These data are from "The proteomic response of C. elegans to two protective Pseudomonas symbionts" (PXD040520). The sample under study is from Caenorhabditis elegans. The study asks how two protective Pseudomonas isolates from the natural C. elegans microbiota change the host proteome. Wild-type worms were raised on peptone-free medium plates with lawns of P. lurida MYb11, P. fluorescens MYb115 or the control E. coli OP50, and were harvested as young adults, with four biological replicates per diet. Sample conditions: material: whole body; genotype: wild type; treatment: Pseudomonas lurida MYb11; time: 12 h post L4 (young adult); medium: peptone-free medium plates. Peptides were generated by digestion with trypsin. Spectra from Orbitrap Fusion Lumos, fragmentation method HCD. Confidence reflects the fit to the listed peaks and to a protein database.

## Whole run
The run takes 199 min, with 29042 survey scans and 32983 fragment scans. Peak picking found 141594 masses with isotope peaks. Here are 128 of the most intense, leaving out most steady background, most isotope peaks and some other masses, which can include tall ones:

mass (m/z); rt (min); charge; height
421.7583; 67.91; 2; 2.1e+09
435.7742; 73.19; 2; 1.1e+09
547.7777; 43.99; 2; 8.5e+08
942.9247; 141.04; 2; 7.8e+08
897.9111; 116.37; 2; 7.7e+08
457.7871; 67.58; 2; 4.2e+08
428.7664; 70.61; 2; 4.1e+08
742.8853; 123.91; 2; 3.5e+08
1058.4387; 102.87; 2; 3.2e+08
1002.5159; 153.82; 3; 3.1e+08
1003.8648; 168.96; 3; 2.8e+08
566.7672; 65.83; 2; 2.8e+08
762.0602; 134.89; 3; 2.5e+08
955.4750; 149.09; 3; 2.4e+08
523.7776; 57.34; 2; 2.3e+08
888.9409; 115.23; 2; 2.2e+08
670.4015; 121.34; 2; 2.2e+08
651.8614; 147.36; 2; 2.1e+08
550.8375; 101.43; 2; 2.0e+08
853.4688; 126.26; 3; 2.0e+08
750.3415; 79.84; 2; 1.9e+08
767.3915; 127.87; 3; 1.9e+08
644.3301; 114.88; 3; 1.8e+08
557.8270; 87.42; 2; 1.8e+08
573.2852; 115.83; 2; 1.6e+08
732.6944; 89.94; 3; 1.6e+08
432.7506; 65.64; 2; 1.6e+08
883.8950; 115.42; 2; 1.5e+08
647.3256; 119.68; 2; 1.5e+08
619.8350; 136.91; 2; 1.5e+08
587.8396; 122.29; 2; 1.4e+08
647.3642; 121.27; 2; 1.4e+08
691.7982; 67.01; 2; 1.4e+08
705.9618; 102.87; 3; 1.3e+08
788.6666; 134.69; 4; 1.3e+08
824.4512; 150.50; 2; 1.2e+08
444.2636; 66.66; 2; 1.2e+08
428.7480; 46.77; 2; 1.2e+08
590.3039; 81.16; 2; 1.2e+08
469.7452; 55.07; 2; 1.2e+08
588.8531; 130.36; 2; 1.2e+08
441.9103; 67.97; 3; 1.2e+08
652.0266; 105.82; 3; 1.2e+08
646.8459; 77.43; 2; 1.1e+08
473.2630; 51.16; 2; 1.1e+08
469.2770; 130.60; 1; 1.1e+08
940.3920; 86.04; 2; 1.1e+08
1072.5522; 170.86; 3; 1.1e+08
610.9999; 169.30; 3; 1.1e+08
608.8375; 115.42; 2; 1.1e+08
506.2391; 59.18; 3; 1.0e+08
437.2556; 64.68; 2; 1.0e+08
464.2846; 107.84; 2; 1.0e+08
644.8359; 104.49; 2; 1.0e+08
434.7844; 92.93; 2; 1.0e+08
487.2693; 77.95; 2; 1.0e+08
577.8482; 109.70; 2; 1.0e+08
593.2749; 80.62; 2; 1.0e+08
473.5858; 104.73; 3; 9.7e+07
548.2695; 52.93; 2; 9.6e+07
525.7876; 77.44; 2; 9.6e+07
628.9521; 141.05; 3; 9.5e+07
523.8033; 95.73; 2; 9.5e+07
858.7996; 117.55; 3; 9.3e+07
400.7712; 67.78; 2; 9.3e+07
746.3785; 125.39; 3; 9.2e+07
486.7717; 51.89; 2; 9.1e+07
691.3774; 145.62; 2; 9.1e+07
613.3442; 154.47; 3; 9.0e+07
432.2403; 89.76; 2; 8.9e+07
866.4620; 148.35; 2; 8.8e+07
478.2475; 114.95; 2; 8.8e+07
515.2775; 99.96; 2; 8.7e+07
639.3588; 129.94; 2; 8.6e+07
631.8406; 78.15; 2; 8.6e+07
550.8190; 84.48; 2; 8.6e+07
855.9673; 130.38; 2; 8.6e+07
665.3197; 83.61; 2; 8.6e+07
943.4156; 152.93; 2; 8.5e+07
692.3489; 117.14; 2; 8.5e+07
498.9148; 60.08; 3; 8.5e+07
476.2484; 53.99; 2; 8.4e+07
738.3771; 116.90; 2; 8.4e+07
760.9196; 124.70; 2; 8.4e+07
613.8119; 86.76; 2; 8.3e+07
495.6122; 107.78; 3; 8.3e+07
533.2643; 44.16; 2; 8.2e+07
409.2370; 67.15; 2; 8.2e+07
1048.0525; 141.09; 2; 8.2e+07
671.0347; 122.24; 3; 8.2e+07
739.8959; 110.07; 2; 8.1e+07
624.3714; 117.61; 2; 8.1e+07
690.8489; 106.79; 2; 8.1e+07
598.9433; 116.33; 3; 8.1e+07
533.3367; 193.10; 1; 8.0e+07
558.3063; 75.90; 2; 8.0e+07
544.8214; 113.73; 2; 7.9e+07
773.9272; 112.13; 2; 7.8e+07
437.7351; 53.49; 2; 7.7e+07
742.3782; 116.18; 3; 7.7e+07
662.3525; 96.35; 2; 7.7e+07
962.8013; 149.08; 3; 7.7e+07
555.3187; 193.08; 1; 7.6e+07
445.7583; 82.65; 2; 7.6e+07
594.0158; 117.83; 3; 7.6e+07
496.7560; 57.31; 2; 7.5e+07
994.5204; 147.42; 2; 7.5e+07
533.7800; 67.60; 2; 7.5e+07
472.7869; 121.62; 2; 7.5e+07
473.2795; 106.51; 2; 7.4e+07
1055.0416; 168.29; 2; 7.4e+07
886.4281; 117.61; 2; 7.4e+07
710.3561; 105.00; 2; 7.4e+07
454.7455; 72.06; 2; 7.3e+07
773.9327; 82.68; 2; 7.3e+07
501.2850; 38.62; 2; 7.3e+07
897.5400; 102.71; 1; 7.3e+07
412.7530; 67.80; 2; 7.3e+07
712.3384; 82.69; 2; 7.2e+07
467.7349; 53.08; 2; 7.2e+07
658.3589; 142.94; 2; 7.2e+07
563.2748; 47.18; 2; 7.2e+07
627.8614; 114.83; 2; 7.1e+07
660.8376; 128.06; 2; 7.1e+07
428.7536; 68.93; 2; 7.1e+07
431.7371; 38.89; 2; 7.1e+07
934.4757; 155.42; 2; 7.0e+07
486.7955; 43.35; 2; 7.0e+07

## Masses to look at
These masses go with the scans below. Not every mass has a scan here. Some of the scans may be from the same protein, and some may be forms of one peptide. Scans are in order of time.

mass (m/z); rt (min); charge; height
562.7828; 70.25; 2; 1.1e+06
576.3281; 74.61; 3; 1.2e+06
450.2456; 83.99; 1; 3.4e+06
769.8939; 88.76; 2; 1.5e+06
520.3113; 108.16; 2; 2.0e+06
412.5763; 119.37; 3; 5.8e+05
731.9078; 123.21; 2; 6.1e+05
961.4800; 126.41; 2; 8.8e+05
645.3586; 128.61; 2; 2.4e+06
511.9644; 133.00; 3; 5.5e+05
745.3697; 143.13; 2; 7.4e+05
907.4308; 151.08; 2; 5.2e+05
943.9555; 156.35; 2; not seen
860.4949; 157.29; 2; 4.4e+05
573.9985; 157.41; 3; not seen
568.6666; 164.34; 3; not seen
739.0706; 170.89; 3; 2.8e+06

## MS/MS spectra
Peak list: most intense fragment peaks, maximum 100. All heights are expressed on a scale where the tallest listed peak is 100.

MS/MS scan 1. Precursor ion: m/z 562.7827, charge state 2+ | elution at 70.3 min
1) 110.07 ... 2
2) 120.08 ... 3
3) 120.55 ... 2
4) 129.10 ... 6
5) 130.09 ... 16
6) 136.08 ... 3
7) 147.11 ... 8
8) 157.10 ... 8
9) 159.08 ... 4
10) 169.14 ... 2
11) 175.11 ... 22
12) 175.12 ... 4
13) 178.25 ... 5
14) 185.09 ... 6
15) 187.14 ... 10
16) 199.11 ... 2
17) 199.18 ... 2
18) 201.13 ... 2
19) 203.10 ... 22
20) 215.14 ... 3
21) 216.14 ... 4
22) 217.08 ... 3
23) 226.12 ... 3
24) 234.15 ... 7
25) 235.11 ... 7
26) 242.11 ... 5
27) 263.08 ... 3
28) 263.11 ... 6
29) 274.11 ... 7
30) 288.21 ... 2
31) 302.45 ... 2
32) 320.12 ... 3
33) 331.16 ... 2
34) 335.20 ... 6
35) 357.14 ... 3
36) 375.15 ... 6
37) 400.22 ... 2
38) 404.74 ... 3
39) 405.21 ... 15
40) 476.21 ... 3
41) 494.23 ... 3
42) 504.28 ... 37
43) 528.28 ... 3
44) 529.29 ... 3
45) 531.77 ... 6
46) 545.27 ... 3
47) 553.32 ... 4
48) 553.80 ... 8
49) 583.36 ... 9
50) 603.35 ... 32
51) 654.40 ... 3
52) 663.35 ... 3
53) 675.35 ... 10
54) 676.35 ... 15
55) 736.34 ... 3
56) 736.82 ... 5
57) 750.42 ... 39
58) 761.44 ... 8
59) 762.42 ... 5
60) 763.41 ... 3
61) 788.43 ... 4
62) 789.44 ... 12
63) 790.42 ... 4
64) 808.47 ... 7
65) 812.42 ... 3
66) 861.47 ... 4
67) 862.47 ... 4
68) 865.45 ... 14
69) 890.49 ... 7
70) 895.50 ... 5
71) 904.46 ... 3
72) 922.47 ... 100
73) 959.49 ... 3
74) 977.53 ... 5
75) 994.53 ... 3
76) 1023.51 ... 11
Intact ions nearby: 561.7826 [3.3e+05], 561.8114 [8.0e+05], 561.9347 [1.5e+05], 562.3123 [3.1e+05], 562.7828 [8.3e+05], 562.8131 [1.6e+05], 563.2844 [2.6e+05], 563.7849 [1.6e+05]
Possible peptides:
* TTGDFVVTER: near certain
Source protein: B-box type zinc finger protein ncl-1 (ncl-1, P34611)
Assigned peaks:
ion	m/z
y8	922.47
y6	750.42
y4	504.28
y5	603.35
a2	175.11
b2	203.10
y3	405.21
y7	865.45
y9	1023.51
DF-CO internal	235.11
TGD internal	274.11
b2-H2O	185.09
DF internal	263.11
b4	375.15
b3-H2O	242.11
TG internal	159.08
y8-H2O	904.46
b4-H2O	357.14
imm(F)	120.08
GDF internal	320.12
VT internal	201.13
Likely co-fragmented peptide: REELFITSK, charge 2, m/z 561.81; its peaks: y1 147.11, y2 234.15, y3 335.20, b4 528.28, b5 675.35, b6 788.43

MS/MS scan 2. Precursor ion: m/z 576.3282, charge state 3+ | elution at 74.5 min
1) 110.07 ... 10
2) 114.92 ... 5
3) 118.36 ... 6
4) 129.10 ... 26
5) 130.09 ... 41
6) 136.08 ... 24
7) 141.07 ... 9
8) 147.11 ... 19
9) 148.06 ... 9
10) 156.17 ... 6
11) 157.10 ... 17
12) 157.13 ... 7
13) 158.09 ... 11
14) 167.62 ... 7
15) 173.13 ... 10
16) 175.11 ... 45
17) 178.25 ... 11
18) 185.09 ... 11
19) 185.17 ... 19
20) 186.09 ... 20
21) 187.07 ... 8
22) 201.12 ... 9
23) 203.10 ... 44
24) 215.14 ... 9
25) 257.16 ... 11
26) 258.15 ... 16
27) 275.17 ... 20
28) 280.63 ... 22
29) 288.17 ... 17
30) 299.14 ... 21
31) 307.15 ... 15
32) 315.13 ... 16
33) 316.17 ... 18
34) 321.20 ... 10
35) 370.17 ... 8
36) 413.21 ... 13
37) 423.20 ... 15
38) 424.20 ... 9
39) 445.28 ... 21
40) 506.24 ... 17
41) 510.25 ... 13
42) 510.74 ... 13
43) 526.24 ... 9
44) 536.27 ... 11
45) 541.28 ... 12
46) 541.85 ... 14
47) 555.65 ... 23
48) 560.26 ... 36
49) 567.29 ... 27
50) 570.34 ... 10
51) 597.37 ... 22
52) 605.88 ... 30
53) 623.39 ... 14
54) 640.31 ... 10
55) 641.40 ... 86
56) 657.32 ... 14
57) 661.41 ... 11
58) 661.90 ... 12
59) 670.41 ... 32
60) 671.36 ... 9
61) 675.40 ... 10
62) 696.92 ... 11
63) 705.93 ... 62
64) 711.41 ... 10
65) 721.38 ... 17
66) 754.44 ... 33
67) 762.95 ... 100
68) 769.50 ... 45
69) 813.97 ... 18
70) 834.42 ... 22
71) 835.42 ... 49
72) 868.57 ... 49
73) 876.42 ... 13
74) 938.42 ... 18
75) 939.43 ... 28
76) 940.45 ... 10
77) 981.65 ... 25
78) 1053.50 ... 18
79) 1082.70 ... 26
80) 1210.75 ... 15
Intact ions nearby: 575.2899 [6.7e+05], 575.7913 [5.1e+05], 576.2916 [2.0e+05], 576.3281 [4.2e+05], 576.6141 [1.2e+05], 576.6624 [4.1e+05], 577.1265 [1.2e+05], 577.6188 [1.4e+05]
Possible peptides:
* TTNAEQTLVKPVGIQK: near certain
Source protein: Phosphoacetylglucosamine mutase (pgm-3, Q19680)
Assigned peaks:
ion	m/z
y14²⁺	762.95
y6	641.40
y13²⁺	705.93
y8	868.57
a2	175.11
y7	769.50
b2	203.10
y1-NH3	130.09
y14-NH3²⁺	754.44
y12²⁺	670.41
y11²⁺	605.88
y10	1082.70
y1-H2O	129.10
y9	981.65
y11-NH3²⁺	597.37
y4	445.28
b3-H2O	299.14
y2	275.17
NA internal	186.09
y1	147.11
VG internal	157.10
NAE internal	315.13
y2-NH3	258.15
y11	1210.75
y10²⁺	541.85
y12-NH3²⁺	661.90
y12-H2O²⁺	661.41
y13-H2O²⁺	696.92
y2-H2O	257.16
b2-H2O	185.09
NA-CO internal	158.09
y6²⁺	321.20
TL internal	215.14

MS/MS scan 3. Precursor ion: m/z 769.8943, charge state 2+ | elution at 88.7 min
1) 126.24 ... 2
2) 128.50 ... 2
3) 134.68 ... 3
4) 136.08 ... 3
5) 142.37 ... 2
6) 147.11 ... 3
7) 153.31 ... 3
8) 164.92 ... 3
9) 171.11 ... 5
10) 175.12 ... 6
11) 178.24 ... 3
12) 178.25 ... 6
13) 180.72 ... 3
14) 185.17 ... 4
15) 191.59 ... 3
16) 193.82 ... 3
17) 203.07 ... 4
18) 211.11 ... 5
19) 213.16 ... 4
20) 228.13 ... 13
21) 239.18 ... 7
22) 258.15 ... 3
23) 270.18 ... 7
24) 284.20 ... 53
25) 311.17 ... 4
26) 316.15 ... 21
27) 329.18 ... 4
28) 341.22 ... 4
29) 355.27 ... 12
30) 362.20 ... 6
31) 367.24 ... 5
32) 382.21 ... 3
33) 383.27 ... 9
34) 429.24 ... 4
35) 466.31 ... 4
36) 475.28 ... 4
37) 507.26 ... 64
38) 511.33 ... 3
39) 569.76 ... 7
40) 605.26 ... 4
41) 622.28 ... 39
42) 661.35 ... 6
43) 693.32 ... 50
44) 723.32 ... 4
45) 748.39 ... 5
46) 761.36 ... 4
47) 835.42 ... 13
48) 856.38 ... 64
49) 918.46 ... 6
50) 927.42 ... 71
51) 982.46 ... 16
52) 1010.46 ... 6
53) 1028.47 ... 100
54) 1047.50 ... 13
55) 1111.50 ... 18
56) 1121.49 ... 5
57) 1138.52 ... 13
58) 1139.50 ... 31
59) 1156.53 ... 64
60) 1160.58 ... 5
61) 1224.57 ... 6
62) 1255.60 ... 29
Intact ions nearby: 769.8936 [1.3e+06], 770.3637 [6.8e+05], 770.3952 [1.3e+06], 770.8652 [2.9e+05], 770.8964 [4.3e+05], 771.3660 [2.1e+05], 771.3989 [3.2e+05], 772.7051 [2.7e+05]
Possible peptides:
* LGIVQTAYAN(+0.98)GSSTR: near certain
Source protein: Phosphoacetylglucosamine mutase (pgm-3, Q19680)
Assigned peaks:
ion	m/z
y10	1028.47
y9	927.42
y8	856.38
y5	507.26
y11	1156.53
b3	284.20
y7	693.32
y6	622.28
y11-NH3	1139.50
y12	1255.60
VQ internal	228.13
y11-H2O	1138.52
a4	355.27
b4	383.27
y11-H2O²⁺	569.76
GIV internal	270.18
y1	175.12
y10-H2O	1010.46
b2	171.11
IV-CO internal	185.17
VQT-H2O internal	311.17
VQT internal	329.18
IVQ internal	341.22
y6-NH3	605.26
IV internal	213.16
b5	511.33
imm(Y)	136.08

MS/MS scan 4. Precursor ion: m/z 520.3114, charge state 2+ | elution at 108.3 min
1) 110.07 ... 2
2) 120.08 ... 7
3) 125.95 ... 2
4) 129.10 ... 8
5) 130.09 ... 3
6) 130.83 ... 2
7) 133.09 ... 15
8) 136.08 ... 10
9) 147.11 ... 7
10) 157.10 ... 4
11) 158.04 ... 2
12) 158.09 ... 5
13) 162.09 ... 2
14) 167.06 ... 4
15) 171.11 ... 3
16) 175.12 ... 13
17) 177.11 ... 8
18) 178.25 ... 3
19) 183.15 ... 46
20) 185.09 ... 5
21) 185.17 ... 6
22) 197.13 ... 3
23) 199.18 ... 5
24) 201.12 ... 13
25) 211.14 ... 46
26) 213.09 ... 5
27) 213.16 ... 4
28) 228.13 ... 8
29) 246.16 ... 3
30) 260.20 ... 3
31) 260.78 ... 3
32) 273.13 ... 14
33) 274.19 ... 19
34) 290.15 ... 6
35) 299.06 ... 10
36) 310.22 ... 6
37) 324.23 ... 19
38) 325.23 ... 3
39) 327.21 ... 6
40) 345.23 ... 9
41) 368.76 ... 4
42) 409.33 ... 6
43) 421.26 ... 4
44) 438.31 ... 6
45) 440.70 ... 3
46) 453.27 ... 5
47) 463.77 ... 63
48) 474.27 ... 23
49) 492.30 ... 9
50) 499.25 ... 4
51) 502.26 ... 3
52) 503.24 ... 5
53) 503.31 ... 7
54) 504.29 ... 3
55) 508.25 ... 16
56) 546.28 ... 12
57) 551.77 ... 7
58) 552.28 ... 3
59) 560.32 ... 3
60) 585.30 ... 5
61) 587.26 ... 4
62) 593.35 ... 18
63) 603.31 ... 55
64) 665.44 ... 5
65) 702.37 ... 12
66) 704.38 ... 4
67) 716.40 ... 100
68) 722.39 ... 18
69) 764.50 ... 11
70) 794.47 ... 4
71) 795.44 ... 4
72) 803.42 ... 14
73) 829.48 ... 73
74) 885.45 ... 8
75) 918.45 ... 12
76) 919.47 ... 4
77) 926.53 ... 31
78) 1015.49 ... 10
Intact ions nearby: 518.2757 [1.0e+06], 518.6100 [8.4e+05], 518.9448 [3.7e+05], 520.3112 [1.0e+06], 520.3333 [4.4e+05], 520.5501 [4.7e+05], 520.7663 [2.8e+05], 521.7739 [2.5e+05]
Possible peptides:
* LPLLEAEVR: near certain
Source protein: ATPase asna-1 (asna-1, P30632)
Assigned peaks:
ion	m/z
y6	716.40
y7	829.48
y8²⁺	463.77
y5	603.31
b2	211.14
a2	183.15
y8	926.53
y4	474.27
b3	324.23
y2	274.19
y1	175.12
y1-NH3	158.09
y5-H2O	585.30

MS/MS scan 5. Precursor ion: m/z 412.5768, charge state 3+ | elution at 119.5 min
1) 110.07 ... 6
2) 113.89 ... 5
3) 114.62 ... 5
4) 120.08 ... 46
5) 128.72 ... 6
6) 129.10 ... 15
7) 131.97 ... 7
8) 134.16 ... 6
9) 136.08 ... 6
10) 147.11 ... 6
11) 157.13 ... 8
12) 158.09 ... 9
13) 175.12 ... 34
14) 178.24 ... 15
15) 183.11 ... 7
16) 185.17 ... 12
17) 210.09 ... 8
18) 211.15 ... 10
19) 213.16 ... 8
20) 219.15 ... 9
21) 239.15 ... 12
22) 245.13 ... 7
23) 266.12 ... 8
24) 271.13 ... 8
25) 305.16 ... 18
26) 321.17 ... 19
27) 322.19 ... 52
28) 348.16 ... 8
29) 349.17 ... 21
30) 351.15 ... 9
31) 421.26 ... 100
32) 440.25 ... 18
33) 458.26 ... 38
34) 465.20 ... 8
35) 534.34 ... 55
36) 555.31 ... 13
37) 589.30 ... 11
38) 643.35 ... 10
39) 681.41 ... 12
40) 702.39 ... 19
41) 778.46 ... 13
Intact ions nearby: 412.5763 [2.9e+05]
Possible peptides:
* SEKLPFIVFR: near certain
Source protein: Phosphoacetylglucosamine mutase (pgm-3, Q19680)
Assigned peaks:
ion	m/z
y3	421.26
y4	534.34
y2	322.19
imm(F)	120.08
b4	458.26
y1	175.12
b6	702.39
b4-H2O	440.25
y2-NH3	305.16
y6	778.46
b5	555.31
y5	681.41
IV-CO internal	185.17
LP internal	211.15
y1-NH3	158.09
IV internal	213.16
PF internal	245.13

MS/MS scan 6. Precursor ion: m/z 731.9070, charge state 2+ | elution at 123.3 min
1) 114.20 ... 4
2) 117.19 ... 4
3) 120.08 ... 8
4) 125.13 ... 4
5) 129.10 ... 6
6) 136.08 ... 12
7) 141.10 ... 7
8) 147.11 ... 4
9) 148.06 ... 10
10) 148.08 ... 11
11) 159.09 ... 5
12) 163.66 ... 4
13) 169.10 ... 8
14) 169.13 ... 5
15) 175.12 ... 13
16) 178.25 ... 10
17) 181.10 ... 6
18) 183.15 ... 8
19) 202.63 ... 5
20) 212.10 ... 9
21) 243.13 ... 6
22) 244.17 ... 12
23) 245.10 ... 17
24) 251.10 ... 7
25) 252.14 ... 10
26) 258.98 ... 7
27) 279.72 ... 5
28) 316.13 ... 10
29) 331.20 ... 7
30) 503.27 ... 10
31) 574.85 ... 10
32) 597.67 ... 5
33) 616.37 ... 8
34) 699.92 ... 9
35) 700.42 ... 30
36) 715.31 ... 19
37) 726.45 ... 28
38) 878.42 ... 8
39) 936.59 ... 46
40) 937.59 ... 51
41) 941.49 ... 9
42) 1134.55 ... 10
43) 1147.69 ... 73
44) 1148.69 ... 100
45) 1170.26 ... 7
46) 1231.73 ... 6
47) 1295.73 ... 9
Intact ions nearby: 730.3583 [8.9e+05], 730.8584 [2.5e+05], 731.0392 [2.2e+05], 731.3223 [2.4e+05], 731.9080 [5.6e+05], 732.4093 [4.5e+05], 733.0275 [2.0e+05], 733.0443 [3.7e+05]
Possible peptides:
* APM(+15.99)PNPLPLEVLR: very likely
Source protein: Methyltransferase domain-containing protein (metl-13, Q17539)
Assigned peaks:
ion	m/z
y10 iso1	1148.69
y10	1147.69
y8 iso1	937.59
y8	936.59
y6	726.45
y1	175.12
b3-CH4SO	252.14
b3	316.13
p-CH4SO²⁺	699.92
b2	169.10
a2	141.10

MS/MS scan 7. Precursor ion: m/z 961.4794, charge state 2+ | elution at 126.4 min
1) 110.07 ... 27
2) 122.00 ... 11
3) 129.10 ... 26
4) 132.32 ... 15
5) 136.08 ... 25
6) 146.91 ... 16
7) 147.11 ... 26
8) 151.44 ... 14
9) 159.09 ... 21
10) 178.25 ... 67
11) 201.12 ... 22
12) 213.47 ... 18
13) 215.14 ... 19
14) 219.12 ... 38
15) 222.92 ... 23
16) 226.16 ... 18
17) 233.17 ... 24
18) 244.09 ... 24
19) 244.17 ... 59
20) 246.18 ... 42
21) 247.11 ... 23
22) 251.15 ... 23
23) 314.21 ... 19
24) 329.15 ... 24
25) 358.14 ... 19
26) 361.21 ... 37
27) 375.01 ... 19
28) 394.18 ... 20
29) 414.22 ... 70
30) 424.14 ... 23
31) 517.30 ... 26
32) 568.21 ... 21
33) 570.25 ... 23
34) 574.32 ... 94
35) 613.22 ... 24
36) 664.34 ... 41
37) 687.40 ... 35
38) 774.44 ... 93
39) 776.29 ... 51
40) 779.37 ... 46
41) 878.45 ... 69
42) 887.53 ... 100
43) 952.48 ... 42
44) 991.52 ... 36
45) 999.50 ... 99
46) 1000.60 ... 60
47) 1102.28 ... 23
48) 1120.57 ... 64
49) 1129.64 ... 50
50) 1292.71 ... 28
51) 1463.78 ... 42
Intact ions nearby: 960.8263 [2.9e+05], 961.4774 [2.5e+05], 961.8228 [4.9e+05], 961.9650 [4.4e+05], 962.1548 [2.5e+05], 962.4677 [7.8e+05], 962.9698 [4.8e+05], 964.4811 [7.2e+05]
Possible peptides:
* QDNTGNYEILSIGGVDVK: near certain
Source protein: Methyltransferase domain-containing protein (metl-13, Q17539)
Assigned peaks:
ion	m/z
y9	887.53
y6	574.32
y8	774.44
y10	1000.60
b7-NH3	776.29
y11	1129.64
y14	1463.78
y2	246.18
p-H2O²⁺	952.48
y3	361.21
y7	687.40
y12	1292.71
y1	147.11
y1-H2O	129.10
y5	517.30
imm(Y)	136.08
GGVD internal	329.15
b2	244.09
b6-NH3	613.22
LS internal	201.12
b3	358.14

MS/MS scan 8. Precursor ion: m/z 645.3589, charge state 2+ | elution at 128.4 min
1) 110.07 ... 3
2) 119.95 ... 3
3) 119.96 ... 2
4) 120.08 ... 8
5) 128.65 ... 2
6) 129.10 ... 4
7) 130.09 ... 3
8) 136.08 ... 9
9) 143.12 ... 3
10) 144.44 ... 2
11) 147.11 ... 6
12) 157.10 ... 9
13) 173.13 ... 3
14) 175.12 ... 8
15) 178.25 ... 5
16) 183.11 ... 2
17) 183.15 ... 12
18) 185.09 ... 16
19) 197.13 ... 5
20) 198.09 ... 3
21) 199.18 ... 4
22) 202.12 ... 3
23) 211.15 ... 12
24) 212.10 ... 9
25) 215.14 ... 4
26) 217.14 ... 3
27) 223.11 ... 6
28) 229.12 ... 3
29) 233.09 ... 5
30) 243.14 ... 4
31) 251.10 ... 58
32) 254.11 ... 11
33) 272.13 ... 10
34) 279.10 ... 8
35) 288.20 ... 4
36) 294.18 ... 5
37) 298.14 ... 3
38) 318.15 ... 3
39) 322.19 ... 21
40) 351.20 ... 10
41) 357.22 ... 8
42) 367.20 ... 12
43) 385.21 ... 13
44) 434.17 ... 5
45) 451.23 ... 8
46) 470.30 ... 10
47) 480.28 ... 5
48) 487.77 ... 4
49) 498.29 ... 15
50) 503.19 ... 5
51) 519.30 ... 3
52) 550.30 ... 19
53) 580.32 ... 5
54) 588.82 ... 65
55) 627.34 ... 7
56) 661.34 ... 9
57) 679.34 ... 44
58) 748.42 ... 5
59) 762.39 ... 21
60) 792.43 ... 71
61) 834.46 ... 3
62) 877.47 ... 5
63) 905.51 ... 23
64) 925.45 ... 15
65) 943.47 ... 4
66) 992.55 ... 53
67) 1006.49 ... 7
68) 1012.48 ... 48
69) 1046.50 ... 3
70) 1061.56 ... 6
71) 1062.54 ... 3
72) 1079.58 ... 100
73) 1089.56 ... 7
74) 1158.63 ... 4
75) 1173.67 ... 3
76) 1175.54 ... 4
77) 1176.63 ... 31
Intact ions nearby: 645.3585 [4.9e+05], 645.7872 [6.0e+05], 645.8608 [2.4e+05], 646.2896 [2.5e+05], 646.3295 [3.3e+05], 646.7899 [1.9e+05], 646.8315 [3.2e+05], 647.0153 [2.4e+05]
Possible peptides:
* IPSSLLEVEFR: near certain
Source protein: Phosphoacetylglucosamine mutase (pgm-3, Q19680)
Assigned peaks:
ion	m/z
y9	1079.58
y6	792.43
y10²⁺	588.82
y8	992.55
y5	679.34
y10	1176.63
y7	905.51
y2	322.19
y4	550.30
PS internal	185.09
b4	385.21
b4-H2O	367.20
a2	183.15
b2	211.15
PSS-H2O internal	254.11
PSS internal	272.13
y5-H2O	661.34
PS-CO internal	157.10
y3	451.23
a4	357.22
y1	175.12
imm(F)	120.08
y9-H2O	1061.56
b5-H2O	480.28
LE internal	243.14
y10-H2O	1158.63
LE-CO internal	215.14
y8-H2O²⁺	487.77
EV internal	229.12
Likely co-fragmented peptide: DYSYTYFGFK, charge 2, m/z 645.79; its peaks: y1 147.11, b2 279.10, y2 294.18, y3 351.20, y6 762.39, y7 925.45, y8 1012.48, y9 1175.54

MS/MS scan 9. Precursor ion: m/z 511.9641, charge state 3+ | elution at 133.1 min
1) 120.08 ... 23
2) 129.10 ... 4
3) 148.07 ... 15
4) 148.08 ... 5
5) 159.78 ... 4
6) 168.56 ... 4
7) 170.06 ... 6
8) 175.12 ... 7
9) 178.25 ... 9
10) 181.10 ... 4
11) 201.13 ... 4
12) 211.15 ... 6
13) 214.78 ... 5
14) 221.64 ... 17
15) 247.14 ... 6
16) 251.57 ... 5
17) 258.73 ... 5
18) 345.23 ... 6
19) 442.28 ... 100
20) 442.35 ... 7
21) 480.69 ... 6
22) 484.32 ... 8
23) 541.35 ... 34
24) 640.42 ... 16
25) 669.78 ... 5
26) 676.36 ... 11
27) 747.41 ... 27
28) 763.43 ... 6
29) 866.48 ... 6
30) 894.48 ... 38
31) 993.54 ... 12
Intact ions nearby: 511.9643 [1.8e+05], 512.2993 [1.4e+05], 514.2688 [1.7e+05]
Possible peptides:
* KIDTFAAFVVPIGR: near certain
Source protein: Methyltransferase domain-containing protein (metl-13, Q17539)
Assigned peaks:
ion	m/z
y4	442.28
b8	894.48
y5	541.35
b7	747.41
imm(F)	120.08
y4²⁺	221.64
y6	640.42
b9	993.54
b6	676.36
y1	175.12
y3	345.23
a8	866.48
PI internal	211.15

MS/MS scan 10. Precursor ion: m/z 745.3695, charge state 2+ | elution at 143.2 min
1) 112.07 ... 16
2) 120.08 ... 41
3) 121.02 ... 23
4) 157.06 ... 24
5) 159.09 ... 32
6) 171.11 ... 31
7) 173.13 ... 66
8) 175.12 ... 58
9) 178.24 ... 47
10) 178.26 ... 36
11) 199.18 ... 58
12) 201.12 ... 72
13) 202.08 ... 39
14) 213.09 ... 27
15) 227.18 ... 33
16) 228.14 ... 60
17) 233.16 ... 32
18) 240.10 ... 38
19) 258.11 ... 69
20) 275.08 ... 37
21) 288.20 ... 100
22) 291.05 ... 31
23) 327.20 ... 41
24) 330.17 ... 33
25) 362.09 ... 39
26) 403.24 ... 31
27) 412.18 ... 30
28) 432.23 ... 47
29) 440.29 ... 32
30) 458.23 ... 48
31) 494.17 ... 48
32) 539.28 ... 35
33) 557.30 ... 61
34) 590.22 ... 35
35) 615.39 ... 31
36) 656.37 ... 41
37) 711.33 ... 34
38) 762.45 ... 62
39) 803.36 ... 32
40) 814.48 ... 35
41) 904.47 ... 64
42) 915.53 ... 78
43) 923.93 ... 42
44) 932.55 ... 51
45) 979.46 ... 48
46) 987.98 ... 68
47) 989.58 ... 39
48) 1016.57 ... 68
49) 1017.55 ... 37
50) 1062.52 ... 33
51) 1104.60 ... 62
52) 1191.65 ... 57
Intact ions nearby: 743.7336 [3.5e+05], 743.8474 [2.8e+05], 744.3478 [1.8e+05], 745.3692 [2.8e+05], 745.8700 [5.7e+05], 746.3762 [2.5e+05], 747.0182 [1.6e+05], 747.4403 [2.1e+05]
Possible peptides:
* SLEQVVLNLC(+57.02)NSN: near certain
Source protein: Phosphoacetylglucosamine mutase (pgm-3, Q19680)
Assigned peaks:
ion	m/z
b2	201.12
a2	173.13
b5	557.30
y4	494.17
b4	458.23
b6	656.37
QVV internal	327.20
y2-H2O	202.08
y5-NH3	590.22
b5-H2O	539.28
b3	330.17
QVVL internal	440.29

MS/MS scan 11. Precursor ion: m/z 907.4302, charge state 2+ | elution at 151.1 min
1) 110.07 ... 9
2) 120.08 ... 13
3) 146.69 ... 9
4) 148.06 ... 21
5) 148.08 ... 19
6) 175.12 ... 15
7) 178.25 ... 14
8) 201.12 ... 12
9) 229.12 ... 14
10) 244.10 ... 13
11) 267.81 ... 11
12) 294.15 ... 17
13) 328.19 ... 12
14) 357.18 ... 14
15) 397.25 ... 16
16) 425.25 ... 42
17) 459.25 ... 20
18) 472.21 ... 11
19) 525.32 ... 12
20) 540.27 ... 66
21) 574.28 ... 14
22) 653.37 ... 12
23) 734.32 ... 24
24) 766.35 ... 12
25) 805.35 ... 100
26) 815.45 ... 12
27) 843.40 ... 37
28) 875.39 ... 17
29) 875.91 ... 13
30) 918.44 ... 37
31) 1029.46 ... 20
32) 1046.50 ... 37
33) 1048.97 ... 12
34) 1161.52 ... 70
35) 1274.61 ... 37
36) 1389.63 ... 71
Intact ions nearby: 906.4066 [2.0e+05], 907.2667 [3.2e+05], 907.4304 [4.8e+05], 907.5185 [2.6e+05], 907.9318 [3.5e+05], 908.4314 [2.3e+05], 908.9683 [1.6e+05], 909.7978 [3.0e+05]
Possible peptides:
* (-17.03)-QTVIDLDQLAC(+57.02)DFHR: near certain
Source protein: Methyltransferase domain-containing protein (metl-13, Q17539)
Assigned peaks:
ion	m/z
y6	805.35
y11	1389.63
y9	1161.52
b5	540.27
b4	425.25
y10	1274.61
y8	1046.50
y14-NH3²⁺	843.40
y7	918.44
y5	734.32
y8-NH3	1029.46
y3	459.25
b3-H2O	294.15
a4	397.25
y1	175.12
LDQ internal	357.18
y4	574.28
ID internal	229.12
imm(F)	120.08
DQ internal	244.10
TV internal	201.12
VID internal	328.19
DLDQ internal	472.21
imm(H)	110.07

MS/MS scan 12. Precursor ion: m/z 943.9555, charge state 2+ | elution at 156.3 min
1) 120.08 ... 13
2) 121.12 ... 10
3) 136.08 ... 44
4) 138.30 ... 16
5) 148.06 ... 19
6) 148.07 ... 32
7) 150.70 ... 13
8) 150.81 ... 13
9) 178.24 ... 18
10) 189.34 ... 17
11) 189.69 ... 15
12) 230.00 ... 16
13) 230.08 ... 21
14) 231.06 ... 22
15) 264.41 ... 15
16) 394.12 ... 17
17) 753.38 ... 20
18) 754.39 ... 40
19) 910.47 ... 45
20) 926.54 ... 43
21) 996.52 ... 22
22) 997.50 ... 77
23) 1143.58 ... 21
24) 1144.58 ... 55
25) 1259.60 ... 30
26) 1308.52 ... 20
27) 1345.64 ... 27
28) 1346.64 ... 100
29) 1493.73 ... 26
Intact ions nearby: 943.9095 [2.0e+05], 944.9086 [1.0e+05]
Possible peptides: unidentified

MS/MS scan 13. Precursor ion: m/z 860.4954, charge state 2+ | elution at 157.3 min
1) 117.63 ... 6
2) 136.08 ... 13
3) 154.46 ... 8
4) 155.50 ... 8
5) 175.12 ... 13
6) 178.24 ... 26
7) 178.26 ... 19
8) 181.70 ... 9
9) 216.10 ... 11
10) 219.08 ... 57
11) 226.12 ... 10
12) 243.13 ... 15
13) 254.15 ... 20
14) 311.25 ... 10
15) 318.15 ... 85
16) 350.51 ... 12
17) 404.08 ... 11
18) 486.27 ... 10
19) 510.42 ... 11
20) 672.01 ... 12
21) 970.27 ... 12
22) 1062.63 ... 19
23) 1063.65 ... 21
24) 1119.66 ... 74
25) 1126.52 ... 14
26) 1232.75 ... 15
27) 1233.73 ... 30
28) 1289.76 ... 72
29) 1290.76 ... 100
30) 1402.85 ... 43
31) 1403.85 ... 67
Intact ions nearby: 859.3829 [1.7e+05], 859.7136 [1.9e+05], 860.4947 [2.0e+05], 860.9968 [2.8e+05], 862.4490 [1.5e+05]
Possible peptides:
* M(+15.99)AVLGLGGGLLTAYLVR: very likely
Source protein: Methyltransferase domain-containing protein (metl-13, Q17539)
Assigned peaks:
ion	m/z
y13 iso1	1290.76
b3	318.15
y11	1119.66
y13	1289.76
y14 iso1	1403.85
b2	219.08
y14	1402.85
b3-CH4SO	254.15
y10	1062.63
y12	1232.75
imm(Y)	136.08
y1	175.12

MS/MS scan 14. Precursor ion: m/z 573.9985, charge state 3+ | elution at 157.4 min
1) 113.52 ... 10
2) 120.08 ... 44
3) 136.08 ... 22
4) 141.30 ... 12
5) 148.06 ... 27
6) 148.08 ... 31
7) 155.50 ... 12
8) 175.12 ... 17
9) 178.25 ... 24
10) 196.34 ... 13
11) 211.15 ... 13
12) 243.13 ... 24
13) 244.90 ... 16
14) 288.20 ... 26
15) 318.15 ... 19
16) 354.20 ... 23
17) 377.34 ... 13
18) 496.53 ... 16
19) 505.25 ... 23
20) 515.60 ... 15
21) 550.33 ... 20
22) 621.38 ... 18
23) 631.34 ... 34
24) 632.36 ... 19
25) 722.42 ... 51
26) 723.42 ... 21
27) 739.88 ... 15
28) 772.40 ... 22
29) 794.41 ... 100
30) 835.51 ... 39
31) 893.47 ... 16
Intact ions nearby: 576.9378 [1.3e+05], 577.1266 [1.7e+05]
Possible peptides:
* M(+15.99)AVLGLGGGLLTAYLVR: very likely
Source protein: Methyltransferase domain-containing protein (metl-13, Q17539)
Assigned peaks:
ion	m/z
y6	722.42
y7	835.51
imm(Y)	136.08
b9	772.40
y4	550.33
b3	318.15
y5	621.38
y1	175.12

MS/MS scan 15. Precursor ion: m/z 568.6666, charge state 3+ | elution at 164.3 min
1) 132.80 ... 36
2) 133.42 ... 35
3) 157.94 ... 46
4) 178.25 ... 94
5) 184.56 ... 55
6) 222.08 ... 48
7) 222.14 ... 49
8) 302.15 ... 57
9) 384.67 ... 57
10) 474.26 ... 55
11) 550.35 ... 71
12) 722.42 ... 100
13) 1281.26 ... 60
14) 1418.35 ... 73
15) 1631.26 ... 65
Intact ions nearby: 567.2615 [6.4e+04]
Relative to scan 14, the neutral mass is about 16.00 Da lighter. Recurring here: that scan's y4 and y6. Moved by the same mass: that scan's b3 to 302.15.
Possible peptides:
* MAVLGLGGGLLTAYLVR: toss-up
Source protein: Methyltransferase domain-containing protein (metl-13, Q17539), if the peptide is right
Assigned peaks:
ion	m/z
y6	722.42
y4	550.35
b3	302.15

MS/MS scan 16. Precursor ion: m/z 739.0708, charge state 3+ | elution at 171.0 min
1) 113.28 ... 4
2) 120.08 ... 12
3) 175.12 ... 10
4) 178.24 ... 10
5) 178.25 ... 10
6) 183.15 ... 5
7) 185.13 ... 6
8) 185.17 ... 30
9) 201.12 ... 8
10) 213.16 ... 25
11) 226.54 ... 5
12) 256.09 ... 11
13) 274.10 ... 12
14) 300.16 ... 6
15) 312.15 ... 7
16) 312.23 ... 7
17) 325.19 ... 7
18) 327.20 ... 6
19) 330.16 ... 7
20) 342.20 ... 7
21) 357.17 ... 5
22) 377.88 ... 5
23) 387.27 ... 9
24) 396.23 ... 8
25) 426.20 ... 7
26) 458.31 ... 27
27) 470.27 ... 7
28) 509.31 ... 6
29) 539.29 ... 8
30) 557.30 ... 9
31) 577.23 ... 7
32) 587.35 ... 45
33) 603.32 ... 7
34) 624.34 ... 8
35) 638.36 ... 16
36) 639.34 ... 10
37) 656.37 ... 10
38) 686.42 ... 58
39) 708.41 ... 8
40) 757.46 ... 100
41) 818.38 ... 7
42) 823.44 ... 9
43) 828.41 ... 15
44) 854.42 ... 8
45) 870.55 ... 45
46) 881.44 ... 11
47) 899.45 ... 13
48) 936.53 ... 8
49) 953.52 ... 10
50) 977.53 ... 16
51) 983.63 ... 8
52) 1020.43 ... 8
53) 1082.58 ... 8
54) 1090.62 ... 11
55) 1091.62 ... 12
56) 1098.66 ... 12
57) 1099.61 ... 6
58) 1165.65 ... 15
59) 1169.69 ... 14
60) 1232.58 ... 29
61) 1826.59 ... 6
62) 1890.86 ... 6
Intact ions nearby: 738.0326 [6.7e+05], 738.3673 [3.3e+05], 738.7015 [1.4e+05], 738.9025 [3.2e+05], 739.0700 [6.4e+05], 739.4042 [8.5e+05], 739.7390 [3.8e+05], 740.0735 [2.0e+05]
Possible peptides:
* VINETVGDAFADLLAVEAVLR: near certain
Source protein: Phosphoacetylglucosamine mutase (pgm-3, Q19680)
Assigned peaks:
ion	m/z
y7	757.46
y6	686.42
y5	587.35
y8	870.55
a2	185.17
b12	1232.58
y4	458.31
b2	213.16
b6-H2O	638.36
b8	828.41
y11	1169.69
b9	899.45
imm(F)	120.08
y10	1098.66
b9-H2O	881.44
y1	175.12
b6	656.37
b6-NH3	639.34
b5	557.30
y3	387.27
y9	983.63
b5-H2O	539.29
TV internal	201.12
DLL internal	342.20
ETV-H2O internal	312.15
ETV internal	330.16
ADL internal	300.16
b3	327.20

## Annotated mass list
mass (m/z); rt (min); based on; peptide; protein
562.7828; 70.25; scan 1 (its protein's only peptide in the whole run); TTGDFVVTER; ncl-1 (rests on one peptide)
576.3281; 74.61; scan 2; TTNAEQTLVKPVGIQK; pgm-3
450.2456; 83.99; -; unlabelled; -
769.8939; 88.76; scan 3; LGIVQTAYAN(+0.98)GSSTR; pgm-3
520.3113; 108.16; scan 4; LPLLEAEVR; asna-1
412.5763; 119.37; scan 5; SEKLPFIVFR; pgm-3
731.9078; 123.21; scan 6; APM(+15.99)PNPLPLEVLR; metl-13
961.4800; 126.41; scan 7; QDNTGNYEILSIGGVDVK; metl-13
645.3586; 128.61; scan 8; IPSSLLEVEFR; pgm-3
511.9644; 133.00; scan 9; KIDTFAAFVVPIGR; metl-13
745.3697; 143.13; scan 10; SLEQVVLNLC(+57.02)NSN; pgm-3
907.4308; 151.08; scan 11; (-17.03)-QTVIDLDQLAC(+57.02)DFHR; metl-13
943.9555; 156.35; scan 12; unlabelled; -
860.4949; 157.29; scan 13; M(+15.99)AVLGLGGGLLTAYLVR; metl-13
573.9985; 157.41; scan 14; M(+15.99)AVLGLGGGLLTAYLVR; metl-13
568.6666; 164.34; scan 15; MAVLGLGGGLLTAYLVR (uncertain); metl-13, if the peptide is right
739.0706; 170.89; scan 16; VINETVGDAFADLLAVEAVLR; pgm-3

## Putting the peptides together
- Scans 2, 3, 5, 8, 10 and 16: 6 peptides of Phosphoacetylglucosamine mutase (pgm-3, Q19680). These scans cover residues 41-50, 238-248, 342-356, 426-446, 480-495 and 538-550 of its 550 residues.
- Scans 6, 7, 9, 11, 13 and 14: 5 peptides of Methyltransferase domain-containing protein (metl-13, Q17539). These scans cover residues 206-218, 285-298, 355-372, 423-437 and 460-476 of its 656 residues. Scan 15 may belong here too.